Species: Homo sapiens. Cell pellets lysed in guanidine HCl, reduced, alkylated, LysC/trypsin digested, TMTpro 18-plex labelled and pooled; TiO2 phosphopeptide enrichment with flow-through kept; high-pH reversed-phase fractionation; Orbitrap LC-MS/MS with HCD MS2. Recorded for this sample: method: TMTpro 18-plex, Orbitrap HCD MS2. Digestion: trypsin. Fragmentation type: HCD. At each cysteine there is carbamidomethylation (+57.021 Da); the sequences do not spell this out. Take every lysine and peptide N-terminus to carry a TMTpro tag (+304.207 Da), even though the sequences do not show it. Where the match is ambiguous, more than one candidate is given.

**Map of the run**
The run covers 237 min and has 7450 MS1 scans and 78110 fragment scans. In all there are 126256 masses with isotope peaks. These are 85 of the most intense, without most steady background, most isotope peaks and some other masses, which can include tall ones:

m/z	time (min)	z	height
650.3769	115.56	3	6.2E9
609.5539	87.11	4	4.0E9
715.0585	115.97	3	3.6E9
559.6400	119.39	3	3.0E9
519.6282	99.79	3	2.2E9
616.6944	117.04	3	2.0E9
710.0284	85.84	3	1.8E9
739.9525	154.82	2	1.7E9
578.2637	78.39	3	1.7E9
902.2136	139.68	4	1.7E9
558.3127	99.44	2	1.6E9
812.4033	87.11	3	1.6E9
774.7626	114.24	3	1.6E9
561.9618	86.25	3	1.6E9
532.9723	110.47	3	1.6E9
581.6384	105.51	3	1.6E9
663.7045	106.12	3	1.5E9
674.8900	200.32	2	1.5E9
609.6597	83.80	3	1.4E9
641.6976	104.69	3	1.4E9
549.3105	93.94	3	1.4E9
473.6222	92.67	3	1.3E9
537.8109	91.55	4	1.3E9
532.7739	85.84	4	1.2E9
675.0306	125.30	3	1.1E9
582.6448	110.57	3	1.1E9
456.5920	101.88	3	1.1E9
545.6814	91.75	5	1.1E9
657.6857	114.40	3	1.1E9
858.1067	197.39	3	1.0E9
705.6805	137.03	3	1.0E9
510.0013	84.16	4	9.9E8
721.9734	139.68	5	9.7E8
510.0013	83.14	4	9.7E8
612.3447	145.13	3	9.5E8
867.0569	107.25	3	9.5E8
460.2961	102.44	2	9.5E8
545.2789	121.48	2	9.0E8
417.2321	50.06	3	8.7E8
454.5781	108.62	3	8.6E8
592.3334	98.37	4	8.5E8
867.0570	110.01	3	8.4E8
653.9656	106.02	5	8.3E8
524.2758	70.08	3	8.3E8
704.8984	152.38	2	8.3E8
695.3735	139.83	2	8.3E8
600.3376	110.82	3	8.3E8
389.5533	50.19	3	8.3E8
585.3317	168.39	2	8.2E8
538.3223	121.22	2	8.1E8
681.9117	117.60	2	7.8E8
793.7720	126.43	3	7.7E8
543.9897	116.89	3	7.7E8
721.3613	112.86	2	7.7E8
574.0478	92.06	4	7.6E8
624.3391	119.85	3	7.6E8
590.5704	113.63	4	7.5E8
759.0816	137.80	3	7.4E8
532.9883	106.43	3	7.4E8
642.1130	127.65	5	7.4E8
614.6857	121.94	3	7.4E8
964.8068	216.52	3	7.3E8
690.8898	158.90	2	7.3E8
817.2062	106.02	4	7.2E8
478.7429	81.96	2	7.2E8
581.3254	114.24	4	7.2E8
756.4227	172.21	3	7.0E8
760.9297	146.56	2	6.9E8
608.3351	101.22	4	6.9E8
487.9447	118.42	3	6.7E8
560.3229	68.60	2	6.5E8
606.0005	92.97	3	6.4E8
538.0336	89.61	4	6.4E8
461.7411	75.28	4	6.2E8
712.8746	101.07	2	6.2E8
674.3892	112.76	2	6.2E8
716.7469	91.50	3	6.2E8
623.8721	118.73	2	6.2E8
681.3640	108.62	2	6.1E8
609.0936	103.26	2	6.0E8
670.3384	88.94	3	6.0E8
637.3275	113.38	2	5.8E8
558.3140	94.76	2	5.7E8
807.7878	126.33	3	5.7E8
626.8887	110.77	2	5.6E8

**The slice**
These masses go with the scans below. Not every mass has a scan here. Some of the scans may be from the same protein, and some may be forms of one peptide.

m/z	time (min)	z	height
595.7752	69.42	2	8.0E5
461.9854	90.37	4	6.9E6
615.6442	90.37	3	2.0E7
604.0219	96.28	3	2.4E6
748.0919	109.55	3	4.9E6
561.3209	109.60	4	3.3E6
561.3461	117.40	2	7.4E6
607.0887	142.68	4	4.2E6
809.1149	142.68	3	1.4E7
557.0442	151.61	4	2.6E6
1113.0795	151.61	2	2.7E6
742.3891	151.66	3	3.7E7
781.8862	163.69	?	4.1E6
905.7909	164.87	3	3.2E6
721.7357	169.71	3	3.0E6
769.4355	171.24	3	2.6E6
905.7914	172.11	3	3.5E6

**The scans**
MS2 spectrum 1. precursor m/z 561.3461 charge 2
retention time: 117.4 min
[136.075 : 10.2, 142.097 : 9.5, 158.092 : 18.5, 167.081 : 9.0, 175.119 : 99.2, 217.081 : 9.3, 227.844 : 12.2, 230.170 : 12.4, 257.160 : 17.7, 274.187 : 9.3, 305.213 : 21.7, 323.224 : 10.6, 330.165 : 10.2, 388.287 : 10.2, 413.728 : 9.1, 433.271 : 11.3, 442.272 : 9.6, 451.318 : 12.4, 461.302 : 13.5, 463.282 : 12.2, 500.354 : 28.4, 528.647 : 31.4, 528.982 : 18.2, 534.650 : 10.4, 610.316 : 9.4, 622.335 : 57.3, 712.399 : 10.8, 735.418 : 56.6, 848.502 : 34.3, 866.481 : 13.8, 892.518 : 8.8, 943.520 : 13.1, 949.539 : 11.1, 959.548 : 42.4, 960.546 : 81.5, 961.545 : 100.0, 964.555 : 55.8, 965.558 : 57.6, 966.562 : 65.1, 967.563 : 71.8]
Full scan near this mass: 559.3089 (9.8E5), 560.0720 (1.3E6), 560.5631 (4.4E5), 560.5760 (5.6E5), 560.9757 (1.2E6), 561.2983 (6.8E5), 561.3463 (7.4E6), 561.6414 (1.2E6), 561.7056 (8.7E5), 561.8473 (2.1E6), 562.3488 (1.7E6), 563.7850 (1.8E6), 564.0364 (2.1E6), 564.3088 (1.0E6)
Possible identities:
- TSELLVR (high, 98%)
Protein: Protein DPCD (DPCD, Q9BVM2)
Assignments:
175.12 → y1
274.19 → y2
500.35 → y4
622.34 → b3
735.42 → b4
848.50 → b5
158.09 → y1-NH3
257.16 → y2-NH3
330.17 → internal-SEL
305.21 → whole tag

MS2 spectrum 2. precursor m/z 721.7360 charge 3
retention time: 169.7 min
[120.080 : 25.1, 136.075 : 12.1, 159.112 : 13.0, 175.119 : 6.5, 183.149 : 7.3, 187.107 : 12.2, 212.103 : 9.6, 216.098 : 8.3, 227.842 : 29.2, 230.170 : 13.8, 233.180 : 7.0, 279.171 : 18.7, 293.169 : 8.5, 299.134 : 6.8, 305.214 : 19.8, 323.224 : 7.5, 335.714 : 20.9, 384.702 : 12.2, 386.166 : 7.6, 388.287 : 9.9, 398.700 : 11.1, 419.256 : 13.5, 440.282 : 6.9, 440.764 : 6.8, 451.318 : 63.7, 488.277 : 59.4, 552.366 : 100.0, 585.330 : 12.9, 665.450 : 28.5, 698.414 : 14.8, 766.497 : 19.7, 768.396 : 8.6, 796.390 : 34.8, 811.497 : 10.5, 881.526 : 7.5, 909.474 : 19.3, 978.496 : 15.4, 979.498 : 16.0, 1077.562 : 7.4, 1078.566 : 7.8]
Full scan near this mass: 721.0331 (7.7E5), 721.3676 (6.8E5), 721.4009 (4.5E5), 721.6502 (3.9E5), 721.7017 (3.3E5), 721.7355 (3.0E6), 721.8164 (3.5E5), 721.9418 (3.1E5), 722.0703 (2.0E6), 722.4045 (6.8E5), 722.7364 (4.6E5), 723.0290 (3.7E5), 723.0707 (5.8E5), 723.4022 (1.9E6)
Possible identities:
- NS[Phospho]PLLSVSSQTITK (high, 99%)
Protein: RING finger protein 214 (RNF214, Q8ND24)
Assignments:
451.32 → y1
552.37 → y2
665.45 → y3
766.50 → y4
419.26 → b1
796.39 → b4
909.47 → b5
488.28 → b2-H3PO4
585.33 → b3-H3PO4
698.41 → b4-H3PO4
811.50 → b5-H3PO4
978.50 → b6-H2O
1077.56 → b7-H2O
768.40 → a4
159.11 → internal-SV-CO
187.11 → internal-SV
216.10 → internal-SQ
305.21 → whole tag
979.50 → b6-H2O 13C
1078.57 → b7-H2O 13C

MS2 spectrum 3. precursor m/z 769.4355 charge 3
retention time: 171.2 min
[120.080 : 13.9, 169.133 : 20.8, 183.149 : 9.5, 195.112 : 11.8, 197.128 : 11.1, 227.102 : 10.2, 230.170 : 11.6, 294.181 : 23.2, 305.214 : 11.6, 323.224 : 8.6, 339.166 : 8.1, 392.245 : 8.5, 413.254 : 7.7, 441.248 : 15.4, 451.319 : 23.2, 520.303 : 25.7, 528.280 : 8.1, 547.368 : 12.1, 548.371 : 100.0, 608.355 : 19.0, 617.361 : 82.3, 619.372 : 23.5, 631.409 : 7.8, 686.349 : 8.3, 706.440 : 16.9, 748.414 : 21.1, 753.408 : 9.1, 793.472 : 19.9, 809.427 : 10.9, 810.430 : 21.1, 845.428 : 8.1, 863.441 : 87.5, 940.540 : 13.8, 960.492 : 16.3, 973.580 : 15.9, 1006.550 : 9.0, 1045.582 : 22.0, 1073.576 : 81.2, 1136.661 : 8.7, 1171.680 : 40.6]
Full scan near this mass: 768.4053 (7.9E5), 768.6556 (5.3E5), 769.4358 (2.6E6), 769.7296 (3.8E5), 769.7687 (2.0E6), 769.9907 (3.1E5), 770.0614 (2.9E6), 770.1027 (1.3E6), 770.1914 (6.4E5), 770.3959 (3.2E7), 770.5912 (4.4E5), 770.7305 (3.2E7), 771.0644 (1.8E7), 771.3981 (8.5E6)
Possible identities:
- SQVEDPLPPVFSGTPK (high, 99%)
Protein: Mitogen-activated protein kinase 7 (MAPK7, Q13164)
Assignments:
451.32 → y1
548.37 → y2
706.44 → y4
793.47 → y5
940.54 → y6
1136.66 → y8
617.36 → y9++
392.25 → b1
520.30 → b2
619.37 → b3
748.41 → b4
863.44 → b5
960.49 → b6
1073.58 → b7
631.41 → y3-H2O
608.36 → y9-H2O++
845.43 → b5-H2O
1045.58 → a7
169.13 → internal-PV-CO
195.11 → internal-PP
197.13 → internal-PV
294.18 → internal-PPV
441.25 → internal-PPVF
528.28 → internal-PPVFS
120.08 → F immonium
305.21 → whole tag

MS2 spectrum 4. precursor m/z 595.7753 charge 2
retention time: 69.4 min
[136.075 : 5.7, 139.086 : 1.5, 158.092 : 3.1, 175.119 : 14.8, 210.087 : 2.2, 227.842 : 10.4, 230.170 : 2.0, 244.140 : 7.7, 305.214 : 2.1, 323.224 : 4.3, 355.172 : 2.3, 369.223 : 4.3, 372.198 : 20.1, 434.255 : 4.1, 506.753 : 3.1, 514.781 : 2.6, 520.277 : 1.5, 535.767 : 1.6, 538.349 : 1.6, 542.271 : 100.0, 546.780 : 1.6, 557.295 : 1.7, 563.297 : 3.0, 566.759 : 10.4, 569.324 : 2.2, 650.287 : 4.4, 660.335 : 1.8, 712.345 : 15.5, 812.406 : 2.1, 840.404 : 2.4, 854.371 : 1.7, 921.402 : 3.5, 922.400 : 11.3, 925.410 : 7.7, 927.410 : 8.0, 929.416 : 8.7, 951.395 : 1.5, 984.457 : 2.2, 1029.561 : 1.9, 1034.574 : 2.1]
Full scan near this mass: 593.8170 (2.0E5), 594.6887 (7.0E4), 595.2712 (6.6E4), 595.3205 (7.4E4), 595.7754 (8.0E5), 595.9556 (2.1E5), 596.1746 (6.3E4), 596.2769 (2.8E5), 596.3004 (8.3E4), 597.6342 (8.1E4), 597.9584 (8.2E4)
Possible identities: not identified

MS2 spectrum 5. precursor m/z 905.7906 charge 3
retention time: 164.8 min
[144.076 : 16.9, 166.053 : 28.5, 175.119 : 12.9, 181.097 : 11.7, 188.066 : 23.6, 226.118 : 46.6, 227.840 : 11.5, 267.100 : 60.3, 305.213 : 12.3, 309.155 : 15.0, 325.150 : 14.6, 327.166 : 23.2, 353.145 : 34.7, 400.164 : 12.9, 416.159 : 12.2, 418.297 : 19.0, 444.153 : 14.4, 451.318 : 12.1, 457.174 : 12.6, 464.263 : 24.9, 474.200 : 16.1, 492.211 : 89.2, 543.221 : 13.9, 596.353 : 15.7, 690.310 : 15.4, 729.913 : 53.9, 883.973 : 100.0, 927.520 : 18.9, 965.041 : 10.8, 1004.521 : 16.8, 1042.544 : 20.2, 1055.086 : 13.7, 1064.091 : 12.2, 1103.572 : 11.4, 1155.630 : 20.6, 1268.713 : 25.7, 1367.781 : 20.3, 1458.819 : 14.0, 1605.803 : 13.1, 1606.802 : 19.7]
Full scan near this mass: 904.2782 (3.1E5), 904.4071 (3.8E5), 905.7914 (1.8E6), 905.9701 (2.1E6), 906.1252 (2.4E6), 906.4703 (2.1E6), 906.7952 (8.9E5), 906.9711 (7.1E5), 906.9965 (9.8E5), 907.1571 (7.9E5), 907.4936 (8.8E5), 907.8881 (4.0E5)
Possible identities:
- LSVGSVTSRPST[Phospho]PTLGTPTPQTM[Oxidation] (low, 50%)
- LSVGSVTSRPS[Phospho]TPTLGTPTPQTM[Oxidation] (very low, 20%)
- LSVGS[Phospho]VTSRPSTPTLGTPTPQTM[Oxidation] (very low, 10%)
- something else (very low, 20%)
The fragments leave the site open.
Protein: Transcription initiation factor TFIID subunit 9 (TAF9, Q16594), if the peptide is right
Assignments (first sequence):
166.05 → y1
267.10 → y2
492.21 → y4
690.31 → y6
418.30 → b1
596.35 → b9++
474.20 → y4-H2O
1458.82 → b12-H3PO4
729.91 → b12-H3PO4++
1004.52 → b17-H2O++
1103.57 → b19-H2O++
309.16 → internal-TPQ-H2O
327.17 → internal-TPQ
305.21 → whole tag

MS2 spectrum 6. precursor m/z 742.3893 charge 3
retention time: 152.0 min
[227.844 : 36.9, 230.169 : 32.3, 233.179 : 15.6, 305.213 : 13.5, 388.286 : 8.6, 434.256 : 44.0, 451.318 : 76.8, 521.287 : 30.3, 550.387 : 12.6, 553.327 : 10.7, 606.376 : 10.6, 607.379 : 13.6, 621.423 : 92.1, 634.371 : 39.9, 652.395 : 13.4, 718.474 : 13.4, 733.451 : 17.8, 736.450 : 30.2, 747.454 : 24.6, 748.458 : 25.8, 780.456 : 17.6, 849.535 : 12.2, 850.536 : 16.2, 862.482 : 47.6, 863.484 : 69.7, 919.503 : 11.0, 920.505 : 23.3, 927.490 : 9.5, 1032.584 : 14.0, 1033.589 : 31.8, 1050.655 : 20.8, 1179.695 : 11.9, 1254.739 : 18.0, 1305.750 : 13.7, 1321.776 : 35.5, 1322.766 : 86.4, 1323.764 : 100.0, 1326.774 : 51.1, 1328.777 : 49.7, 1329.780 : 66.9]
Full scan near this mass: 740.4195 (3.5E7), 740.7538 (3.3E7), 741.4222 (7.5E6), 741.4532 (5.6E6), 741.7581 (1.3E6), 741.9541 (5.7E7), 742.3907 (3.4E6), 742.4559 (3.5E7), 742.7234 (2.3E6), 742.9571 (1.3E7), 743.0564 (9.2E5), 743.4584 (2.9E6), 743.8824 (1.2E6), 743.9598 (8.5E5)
Possible identities:
- FTVQM[Oxidation]PTSQS[Phospho]PAVK (medium, 80%)
- FTVQM[Oxidation]PTS[Phospho]QSPAVK (very low, 10%)
- FTVQM[Oxidation]PT[Phospho]SQSPAVK (very low, 5%)
The fragments leave the site open.
Protein: Transcription initiation factor TFIID subunit 9 (TAF9, Q16594)
Assignments (first sequence):
451.32 → y1
550.39 → y2
621.42 → y3
718.47 → y4
553.33 → b2
652.40 → b3
780.46 → b4
927.49 → b5
305.21 → whole tag
Probably mixed in: ESLIDGIK (2+), giving b2 521.29, b3 634.37, y4 736.45, b4 747.45, y5 849.54, b5 862.48, b6 919.50, b7 1032.58

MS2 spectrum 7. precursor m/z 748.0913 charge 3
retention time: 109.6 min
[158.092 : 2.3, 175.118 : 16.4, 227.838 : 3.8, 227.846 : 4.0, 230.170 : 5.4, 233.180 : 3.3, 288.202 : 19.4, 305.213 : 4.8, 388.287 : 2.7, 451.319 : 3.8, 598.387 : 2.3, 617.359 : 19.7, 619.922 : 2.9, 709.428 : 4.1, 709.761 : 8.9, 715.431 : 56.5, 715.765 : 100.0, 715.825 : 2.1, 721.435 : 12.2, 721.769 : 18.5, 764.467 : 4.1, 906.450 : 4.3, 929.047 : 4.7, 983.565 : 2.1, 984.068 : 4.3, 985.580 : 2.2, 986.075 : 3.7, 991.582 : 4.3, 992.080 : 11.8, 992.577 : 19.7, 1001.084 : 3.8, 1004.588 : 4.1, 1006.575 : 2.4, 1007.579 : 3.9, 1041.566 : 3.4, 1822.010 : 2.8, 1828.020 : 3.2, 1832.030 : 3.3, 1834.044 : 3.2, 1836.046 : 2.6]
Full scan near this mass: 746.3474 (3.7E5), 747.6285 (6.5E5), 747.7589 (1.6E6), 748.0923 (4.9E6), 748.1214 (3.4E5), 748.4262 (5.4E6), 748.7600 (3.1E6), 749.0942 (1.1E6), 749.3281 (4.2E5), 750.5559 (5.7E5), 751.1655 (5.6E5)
Possible identities:
- KKS[Phospho]SSDLSEIR (fairly high, 90%)
Protein: Sentrin-specific protease 7 (SENP7, Q9BQF6)
Assignments:
175.12 → y1
288.20 → y2
617.36 → y5
906.45 → y8
158.09 → y1-NH3
619.92 → b3-H3PO4++
764.47 → b6-H3PO4++
929.05 → b9-H3PO4++
985.58 → b10-H3PO4++
715.43 → p-H3PO4+++
305.21 → whole tag
715.77 → p-H3PO4+++ 13C
986.08 → b10-H3PO4++ 13C

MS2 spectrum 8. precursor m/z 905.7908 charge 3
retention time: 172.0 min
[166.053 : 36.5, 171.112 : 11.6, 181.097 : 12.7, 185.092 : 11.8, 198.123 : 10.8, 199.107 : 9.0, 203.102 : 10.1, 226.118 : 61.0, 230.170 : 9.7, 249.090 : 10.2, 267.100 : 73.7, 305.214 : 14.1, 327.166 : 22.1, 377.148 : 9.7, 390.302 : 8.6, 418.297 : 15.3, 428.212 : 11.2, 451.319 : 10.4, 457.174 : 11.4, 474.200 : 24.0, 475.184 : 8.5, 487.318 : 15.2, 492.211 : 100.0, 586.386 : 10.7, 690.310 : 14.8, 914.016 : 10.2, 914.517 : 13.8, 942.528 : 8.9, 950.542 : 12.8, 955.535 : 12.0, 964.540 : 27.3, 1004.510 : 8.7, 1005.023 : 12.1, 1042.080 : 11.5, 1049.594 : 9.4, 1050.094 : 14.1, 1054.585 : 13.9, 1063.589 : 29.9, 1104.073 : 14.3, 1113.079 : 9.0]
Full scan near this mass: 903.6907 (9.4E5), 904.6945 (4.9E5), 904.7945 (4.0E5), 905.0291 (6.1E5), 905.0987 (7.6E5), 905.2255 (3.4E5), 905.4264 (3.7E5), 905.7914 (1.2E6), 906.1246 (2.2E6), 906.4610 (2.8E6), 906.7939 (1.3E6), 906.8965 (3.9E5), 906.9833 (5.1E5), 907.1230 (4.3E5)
Possible identities:
- LS[Phospho]VGSVTSRPSTPTLGTPTPQTM[Oxidation] (medium, 70%)
- LSVGS[Phospho]VTSRPSTPTLGTPTPQTM[Oxidation] (very low, 5%)
- something else (very low, 25%)
The fragments leave the site open.
Protein: Transcription initiation factor TFIID subunit 9 (TAF9, Q16594), if the peptide is right
Assignments (first sequence):
166.05 → y1
267.10 → y2
492.21 → y4
690.31 → y6
418.30 → b1
203.10 → y2-CH4SO
249.09 → y2-H2O
377.15 → y3-H2O
428.21 → y4-CH4SO
474.20 → y4-H2O
475.18 → y4-NH3
487.32 → b2-H3PO4
586.39 → b3-H3PO4
914.02 → b16-H3PO4++
964.54 → b17-H3PO4++
1005.02 → b17-NH3++
1063.59 → b19-H3PO4++
1104.07 → b19-NH3++
390.30 → a1
171.11 → internal-LG
181.10 → internal-TP-H2O
185.09 → internal-PS
198.12 → internal-PQ-CO
199.11 → internal-TP
226.12 → internal-PQ
327.17 → internal-TPQ
305.21 → whole tag
914.52 → b16-H3PO4++ 13C

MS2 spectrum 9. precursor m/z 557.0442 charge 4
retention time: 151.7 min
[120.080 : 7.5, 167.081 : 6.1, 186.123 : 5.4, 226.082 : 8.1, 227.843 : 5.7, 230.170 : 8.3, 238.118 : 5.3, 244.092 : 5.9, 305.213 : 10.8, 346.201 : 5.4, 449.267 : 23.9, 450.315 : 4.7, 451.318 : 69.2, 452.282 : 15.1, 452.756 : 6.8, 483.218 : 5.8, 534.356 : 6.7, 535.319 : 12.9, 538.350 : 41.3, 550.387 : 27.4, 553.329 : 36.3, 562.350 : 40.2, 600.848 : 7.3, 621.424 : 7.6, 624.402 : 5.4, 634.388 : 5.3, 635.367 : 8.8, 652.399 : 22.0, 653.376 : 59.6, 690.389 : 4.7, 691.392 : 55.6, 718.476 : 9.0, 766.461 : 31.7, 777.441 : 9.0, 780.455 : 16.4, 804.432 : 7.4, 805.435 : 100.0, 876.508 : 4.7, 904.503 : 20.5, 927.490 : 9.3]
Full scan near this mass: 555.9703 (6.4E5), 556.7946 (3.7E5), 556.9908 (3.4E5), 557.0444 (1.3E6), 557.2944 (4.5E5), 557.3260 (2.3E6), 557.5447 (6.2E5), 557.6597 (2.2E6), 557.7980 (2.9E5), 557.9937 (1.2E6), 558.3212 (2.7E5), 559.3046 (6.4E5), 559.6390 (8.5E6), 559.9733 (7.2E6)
Possible identities:
- FTVQM[Oxidation]PTSQS[Phospho]PAVK (low, 60%)
- FTVQM[Oxidation]PTS[Phospho]QSPAVK (very low, 20%)
- FTVQM[Oxidation]PT[Phospho]SQSPAVK (very low, 15%)
The fragments leave the site open.
Protein: Transcription initiation factor TFIID subunit 9 (TAF9, Q16594)
Assignments (first sequence):
451.32 → y1
550.39 → y2
621.42 → y3
718.48 → y4
452.28 → b1
553.33 → b2
652.40 → b3
780.46 → b4
927.49 → b5
600.85 → y9-H3PO4++
535.32 → b2-H2O
634.39 → b3-H2O
624.40 → a3
120.08 → F immonium
305.21 → whole tag
Probably mixed in: GSLENVLDSK (3+), giving b2 449.27, y2 538.35, b3 562.35, y3 653.38, b4 691.39, y4 766.46, b5 805.44, b6 904.50

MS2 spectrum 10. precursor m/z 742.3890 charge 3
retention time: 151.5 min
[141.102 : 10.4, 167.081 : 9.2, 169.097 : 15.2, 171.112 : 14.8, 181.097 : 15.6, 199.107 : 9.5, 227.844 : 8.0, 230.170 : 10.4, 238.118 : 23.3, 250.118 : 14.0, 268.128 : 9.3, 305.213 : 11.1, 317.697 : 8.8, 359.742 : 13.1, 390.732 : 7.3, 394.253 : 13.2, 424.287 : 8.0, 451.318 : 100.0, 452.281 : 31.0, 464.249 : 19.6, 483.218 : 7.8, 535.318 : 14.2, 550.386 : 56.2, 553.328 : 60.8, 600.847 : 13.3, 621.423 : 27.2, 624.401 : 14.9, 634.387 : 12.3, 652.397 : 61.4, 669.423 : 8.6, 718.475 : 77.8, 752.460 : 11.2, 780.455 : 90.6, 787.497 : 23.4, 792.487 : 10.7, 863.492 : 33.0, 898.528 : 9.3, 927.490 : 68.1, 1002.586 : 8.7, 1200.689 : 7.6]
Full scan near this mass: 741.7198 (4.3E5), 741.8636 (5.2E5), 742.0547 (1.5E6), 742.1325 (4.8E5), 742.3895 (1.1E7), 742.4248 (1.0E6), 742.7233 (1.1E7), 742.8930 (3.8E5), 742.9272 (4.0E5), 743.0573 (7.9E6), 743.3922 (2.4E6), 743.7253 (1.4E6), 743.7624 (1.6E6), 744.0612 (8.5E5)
Possible identities:
- FTVQM[Oxidation]PTSQS[Phospho]PAVK (high, 98%)
Protein: Transcription initiation factor TFIID subunit 9 (TAF9, Q16594)
Assignments:
451.32 → y1
550.39 → y2
621.42 → y3
718.48 → y4
359.74 → y4++
452.28 → b1
553.33 → b2
652.40 → b3
780.46 → b4
927.49 → b5
787.50 → y5-H3PO4
394.25 → y5-H3PO4++
1002.59 → y7-H3PO4
1200.69 → y9-H3PO4
600.85 → y9-H3PO4++
535.32 → b2-H2O
634.39 → b3-H2O
863.49 → b5-CH4SO
424.29 → a1
624.40 → a3
752.46 → a4
141.10 → internal-PA-CO
169.10 → internal-PA
171.11 → internal-AV
181.10 → internal-PT-H2O
199.11 → internal-PT
305.21 → whole tag

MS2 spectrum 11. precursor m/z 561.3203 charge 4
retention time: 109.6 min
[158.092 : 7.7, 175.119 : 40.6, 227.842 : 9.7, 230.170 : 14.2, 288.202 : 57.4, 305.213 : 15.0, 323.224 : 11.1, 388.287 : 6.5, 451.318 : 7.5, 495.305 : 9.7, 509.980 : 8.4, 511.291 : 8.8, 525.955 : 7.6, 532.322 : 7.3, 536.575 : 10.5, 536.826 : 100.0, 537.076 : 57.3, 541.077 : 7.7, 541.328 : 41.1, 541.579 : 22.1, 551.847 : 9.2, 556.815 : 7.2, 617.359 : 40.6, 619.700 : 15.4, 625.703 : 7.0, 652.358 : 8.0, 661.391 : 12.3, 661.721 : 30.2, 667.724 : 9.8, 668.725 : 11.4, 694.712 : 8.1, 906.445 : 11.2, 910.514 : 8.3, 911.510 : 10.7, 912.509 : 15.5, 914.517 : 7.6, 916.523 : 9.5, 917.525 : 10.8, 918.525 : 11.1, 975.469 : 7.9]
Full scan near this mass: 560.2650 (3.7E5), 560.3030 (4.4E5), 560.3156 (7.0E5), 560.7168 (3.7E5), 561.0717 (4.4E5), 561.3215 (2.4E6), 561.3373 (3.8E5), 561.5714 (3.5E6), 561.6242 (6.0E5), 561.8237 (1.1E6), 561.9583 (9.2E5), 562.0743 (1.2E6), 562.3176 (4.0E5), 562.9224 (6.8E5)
The same neutral mass as scan 7, in a different charge state and at about the same time. The peaks in common include that scan's y1, y2, y5 and y8.
Possible identities:
- KKS[Phospho]SSDLSEIR (medium, 70%)
- KKSSS[Phospho]DLSEIR (very low, 20%)
- KKSS[Phospho]SDLSEIR (very low, 10%)
The fragments leave the site open.
Protein: Sentrin-specific protease 7 (SENP7, Q9BQF6)
Assignments (first sequence):
175.12 → y1
288.20 → y2
617.36 → y5
906.45 → y8
652.36 → b9+++
158.09 → y1-NH3
975.47 → y9-H3PO4
536.83 → p-H3PO4++++
556.82 → p-H2O++++
305.21 → whole tag
537.08 → p-H3PO4++++ 13C

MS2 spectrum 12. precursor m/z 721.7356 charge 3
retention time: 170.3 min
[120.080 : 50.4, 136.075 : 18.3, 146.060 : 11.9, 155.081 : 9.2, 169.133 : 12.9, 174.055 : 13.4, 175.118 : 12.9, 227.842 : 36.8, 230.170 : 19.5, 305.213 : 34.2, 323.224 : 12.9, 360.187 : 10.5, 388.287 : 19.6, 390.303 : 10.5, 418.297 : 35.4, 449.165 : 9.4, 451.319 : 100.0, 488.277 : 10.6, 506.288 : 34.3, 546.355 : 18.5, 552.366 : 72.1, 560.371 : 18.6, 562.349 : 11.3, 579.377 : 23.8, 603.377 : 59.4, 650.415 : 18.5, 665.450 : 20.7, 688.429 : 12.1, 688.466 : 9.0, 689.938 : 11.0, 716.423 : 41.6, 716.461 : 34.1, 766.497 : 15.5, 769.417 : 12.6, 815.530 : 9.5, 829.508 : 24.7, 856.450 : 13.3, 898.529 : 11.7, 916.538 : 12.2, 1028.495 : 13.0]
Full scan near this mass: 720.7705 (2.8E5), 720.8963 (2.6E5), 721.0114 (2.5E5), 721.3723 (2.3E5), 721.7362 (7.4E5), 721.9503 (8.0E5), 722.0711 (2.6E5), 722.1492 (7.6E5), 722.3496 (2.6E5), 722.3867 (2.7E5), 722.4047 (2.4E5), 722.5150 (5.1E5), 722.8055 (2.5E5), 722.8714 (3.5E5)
Same precursor as scan 2. A modification may sit on another residue here, which would move the fragments between the two sites. Recurring here: scan 2's y1, y2, y3 and y4.
Possible identities:
- NSPLLSVS[Phospho]SQTITK (low, 60%)
- NSPLLSVSS[Phospho]QTITK (low, 40%)
The fragments leave the site open.
Protein: RING finger protein 214 (RNF214, Q8ND24)
Assignments (first sequence):
451.32 → y1
552.37 → y2
665.45 → y3
766.50 → y4
506.29 → b2
716.42 → b4
829.51 → b5
916.54 → b6
488.28 → b2-H2O
898.53 → b6-H2O
688.43 → a4
305.21 → whole tag

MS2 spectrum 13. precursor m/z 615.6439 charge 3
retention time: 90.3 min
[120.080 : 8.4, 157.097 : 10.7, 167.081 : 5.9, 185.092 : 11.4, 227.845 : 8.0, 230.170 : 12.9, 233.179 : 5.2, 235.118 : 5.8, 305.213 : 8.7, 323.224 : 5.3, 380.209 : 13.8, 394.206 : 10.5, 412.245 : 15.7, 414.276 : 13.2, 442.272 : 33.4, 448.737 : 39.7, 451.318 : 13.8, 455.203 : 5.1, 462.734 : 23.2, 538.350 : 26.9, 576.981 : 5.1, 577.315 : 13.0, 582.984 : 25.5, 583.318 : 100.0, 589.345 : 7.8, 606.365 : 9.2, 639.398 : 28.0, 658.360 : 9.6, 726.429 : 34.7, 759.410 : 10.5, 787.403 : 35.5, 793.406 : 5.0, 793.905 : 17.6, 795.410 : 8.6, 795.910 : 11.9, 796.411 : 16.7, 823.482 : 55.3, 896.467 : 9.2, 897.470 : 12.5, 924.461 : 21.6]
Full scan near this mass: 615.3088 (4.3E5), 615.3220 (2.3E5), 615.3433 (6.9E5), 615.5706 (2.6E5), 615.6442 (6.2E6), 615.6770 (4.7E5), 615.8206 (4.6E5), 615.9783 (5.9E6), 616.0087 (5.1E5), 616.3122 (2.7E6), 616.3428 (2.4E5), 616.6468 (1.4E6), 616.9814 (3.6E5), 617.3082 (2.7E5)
Possible identities:
- HFS[Phospho]EHPSTSK (high, 99%)
Protein: 17S U2 SnRNP complex component HTATSF1 (HTATSF1, O43719)
Assignments:
451.32 → y1
538.35 → y2
639.40 → y3
726.43 → y4
823.48 → y5
412.25 → y5++
442.27 → b1
589.35 → b2
658.36 → b3-H3PO4
787.40 → b4-H3PO4
394.21 → b4-H3PO4++
924.46 → b5-H3PO4
462.73 → b5-H3PO4++
414.28 → a1
582.98 → p-H3PO4+++
157.10 → internal-PS-CO
167.08 → internal-PS-H2O
185.09 → internal-PS
235.12 → internal-HP
120.08 → F immonium
305.21 → whole tag

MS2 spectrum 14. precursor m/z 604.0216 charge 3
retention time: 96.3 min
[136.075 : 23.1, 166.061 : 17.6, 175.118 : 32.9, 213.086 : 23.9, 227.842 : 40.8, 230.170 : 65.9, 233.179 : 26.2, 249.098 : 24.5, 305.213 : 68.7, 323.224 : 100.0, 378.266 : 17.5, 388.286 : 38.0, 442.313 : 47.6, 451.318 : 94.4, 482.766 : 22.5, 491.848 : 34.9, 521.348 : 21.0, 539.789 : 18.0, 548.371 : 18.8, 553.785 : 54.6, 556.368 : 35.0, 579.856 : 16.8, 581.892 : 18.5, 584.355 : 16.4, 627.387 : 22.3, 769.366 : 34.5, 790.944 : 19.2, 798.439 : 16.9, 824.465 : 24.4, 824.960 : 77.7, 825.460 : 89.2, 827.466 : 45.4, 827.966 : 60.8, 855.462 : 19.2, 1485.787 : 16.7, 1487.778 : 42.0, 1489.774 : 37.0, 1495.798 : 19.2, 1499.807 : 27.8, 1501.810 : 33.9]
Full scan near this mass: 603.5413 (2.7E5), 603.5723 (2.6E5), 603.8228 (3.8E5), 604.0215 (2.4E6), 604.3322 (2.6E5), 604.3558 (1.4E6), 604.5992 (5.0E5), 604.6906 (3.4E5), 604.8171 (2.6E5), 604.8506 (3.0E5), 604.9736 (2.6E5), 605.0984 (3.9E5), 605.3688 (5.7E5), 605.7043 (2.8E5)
Possible identities:
- GEYDASKK (fairly high, 90%)
Protein: 17S U2 SnRNP complex component HTATSF1 (HTATSF1, O43719)
Assignments:
451.32 → y1
442.31 → y2++
521.35 → y4++
769.37 → b4
136.08 → Y immonium
305.21 → whole tag

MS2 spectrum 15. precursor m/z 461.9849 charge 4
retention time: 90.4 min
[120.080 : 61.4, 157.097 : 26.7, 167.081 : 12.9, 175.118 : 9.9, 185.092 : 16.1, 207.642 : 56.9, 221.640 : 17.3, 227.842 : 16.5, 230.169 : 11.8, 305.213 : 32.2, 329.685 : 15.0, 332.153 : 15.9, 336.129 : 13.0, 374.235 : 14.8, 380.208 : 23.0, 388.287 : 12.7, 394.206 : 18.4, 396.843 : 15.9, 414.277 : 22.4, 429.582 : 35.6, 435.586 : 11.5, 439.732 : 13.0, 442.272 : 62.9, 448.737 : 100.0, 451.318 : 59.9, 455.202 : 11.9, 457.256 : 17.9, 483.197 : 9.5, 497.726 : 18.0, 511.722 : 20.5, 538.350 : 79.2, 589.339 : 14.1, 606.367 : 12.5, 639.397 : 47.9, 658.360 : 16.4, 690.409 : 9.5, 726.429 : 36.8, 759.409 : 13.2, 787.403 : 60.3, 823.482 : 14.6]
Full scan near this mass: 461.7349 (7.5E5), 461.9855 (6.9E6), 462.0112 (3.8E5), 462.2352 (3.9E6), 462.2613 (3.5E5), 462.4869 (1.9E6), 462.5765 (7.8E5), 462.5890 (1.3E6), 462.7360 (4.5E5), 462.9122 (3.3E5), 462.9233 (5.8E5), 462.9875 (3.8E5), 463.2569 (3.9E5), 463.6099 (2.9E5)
Same neutral mass as scan 13, at another charge and at about the same time. Shared peaks include scan 13's b1, b2, y1, y2, y3, y4 and y5.
Possible identities:
- HFS[Phospho]EHPSTSK (high, 99%)
Protein: 17S U2 SnRNP complex component HTATSF1 (HTATSF1, O43719)
Assignments:
451.32 → y1
538.35 → y2
639.40 → y3
726.43 → y4
823.48 → y5
442.27 → b1
221.64 → b1++
589.34 → b2
511.72 → b5++
658.36 → b3-H3PO4
329.69 → b3-H3PO4++
787.40 → b4-H3PO4
394.21 → b4-H3PO4++
414.28 → a1
157.10 → internal-PS-CO
167.08 → internal-PS-H2O
185.09 → internal-PS
120.08 → F immonium
305.21 → whole tag

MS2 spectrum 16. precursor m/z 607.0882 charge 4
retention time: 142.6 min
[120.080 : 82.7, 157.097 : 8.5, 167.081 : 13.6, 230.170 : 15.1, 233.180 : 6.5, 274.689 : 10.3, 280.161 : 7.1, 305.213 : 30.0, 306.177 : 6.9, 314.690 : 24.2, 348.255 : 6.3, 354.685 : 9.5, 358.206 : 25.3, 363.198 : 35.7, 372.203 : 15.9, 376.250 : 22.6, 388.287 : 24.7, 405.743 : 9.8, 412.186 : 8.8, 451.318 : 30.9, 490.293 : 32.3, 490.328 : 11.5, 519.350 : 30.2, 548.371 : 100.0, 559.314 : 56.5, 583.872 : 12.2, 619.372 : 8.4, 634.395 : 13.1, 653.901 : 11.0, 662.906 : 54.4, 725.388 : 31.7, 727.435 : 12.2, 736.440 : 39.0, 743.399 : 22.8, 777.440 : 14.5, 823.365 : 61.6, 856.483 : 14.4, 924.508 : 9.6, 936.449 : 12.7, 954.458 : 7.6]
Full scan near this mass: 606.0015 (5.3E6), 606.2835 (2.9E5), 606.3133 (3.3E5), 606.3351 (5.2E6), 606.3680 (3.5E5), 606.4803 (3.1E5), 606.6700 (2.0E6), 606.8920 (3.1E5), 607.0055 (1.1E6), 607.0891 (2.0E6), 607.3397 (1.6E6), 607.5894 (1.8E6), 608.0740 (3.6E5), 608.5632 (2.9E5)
Possible identities:
- ANS[Phospho]PSLFGTEGKPK (high, 99%)
Protein: SH3 domain-containing kinase-binding protein 1 (SH3KBP1, Q96B97)
Assignments:
451.32 → y1
548.37 → y2
274.69 → y2++
519.35 → y4++
583.87 → y5++
634.40 → y6++
662.91 → y7++
736.44 → y8++
376.25 → b1
490.29 → b2
954.46 → b6
653.90 → y7-H2O++
727.44 → y8-H2O++
559.31 → b3-H3PO4
743.40 → b5-H3PO4
823.37 → b5-H2O
856.48 → b6-H3PO4
936.45 → b6-H2O
348.26 → a1
490.33 → internal-GK
619.37 → internal-EGK
120.08 → F immonium
305.21 → whole tag

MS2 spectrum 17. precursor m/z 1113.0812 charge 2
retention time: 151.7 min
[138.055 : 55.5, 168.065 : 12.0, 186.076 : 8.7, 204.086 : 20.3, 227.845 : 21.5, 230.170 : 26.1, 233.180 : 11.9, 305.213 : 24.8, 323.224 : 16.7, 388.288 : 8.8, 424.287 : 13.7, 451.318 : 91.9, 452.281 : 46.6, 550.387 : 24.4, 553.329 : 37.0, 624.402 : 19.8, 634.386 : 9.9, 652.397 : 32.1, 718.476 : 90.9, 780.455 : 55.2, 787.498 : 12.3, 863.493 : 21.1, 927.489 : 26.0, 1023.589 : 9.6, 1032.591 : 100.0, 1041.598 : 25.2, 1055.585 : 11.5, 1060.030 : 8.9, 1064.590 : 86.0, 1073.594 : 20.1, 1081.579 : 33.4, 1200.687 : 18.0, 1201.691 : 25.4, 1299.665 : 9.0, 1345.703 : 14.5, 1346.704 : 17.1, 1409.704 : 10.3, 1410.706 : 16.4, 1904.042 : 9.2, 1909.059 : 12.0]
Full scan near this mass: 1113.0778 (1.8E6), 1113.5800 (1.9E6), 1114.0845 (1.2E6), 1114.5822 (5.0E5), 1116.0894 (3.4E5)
Same neutral mass as scan 10, in a different charge state and at about the same time. Shared peaks include that scan's b1, b2, b3, b4, b5, y1, y2 and y4.
Possible identities:
- FTVQM[Oxidation]PTSQS[Phospho]PAVK (fairly high, 95%)
Protein: Transcription initiation factor TFIID subunit 9 (TAF9, Q16594)
Assignments:
451.32 → y1
550.39 → y2
718.48 → y4
452.28 → b1
553.33 → b2
652.40 → b3
780.46 → b4
927.49 → b5
787.50 → y5-H3PO4
1200.69 → y9-H3PO4
634.39 → b3-H2O
863.49 → b5-CH4SO
1409.70 → b10-H3PO4
424.29 → a1
624.40 → a3
305.21 → whole tag
1201.69 → y9-H3PO4 13C
1410.71 → b10-H3PO4 13C

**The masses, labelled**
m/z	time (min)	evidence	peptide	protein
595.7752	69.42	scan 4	unknown	-
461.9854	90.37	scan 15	HFS[Phospho]EHPSTSK	HTATSF1
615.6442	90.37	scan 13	HFS[Phospho]EHPSTSK	HTATSF1
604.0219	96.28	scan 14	GEYDASKK	HTATSF1
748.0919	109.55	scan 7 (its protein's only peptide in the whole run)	KKS[Phospho]SSDLSEIR	SENP7 (rests on one peptide)
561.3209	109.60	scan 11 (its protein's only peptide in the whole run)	KKS[Phospho]SSDLSEIR (site uncertain)	SENP7 (rests on one peptide)
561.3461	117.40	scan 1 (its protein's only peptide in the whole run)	TSELLVR	DPCD (rests on one peptide)
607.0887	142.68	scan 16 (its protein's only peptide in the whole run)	ANS[Phospho]PSLFGTEGKPK	SH3KBP1 (rests on one peptide)
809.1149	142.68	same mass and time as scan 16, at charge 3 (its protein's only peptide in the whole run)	ANS[Phospho]PSLFGTEGKPK	SH3KBP1 (rests on one peptide)
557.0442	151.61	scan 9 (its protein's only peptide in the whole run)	FTVQM[Oxidation]PTSQS[Phospho]PAVK (site uncertain)	TAF9 (rests on one peptide)
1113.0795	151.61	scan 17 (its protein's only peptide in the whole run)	FTVQM[Oxidation]PTSQS[Phospho]PAVK	TAF9 (rests on one peptide)
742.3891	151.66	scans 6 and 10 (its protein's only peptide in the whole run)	FTVQM[Oxidation]PTSQS[Phospho]PAVK	TAF9 (rests on one peptide)
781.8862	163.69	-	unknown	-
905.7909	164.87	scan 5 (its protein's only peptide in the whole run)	LSVGSVTSRPST[Phospho]PTLGTPTPQTM[Oxidation] (only a guess)	TAF9, if the peptide is right (rests on one peptide)
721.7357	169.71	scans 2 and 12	NS[Phospho]PLLSVSSQTITK	RNF214
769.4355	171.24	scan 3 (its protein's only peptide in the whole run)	SQVEDPLPPVFSGTPK	MAPK7 (rests on one peptide)
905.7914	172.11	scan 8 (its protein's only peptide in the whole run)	LS[Phospho]VGSVTSRPSTPTLGTPTPQTM[Oxidation] (uncertain)	TAF9, if the peptide is right (rests on one peptide)

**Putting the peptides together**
- Scans 13, 14 and 15: 2 peptides of 17S U2 SnRNP complex component HTATSF1 (HTATSF1, O43719). These scans cover residues 222-229 and 401-410 of its 755 residues.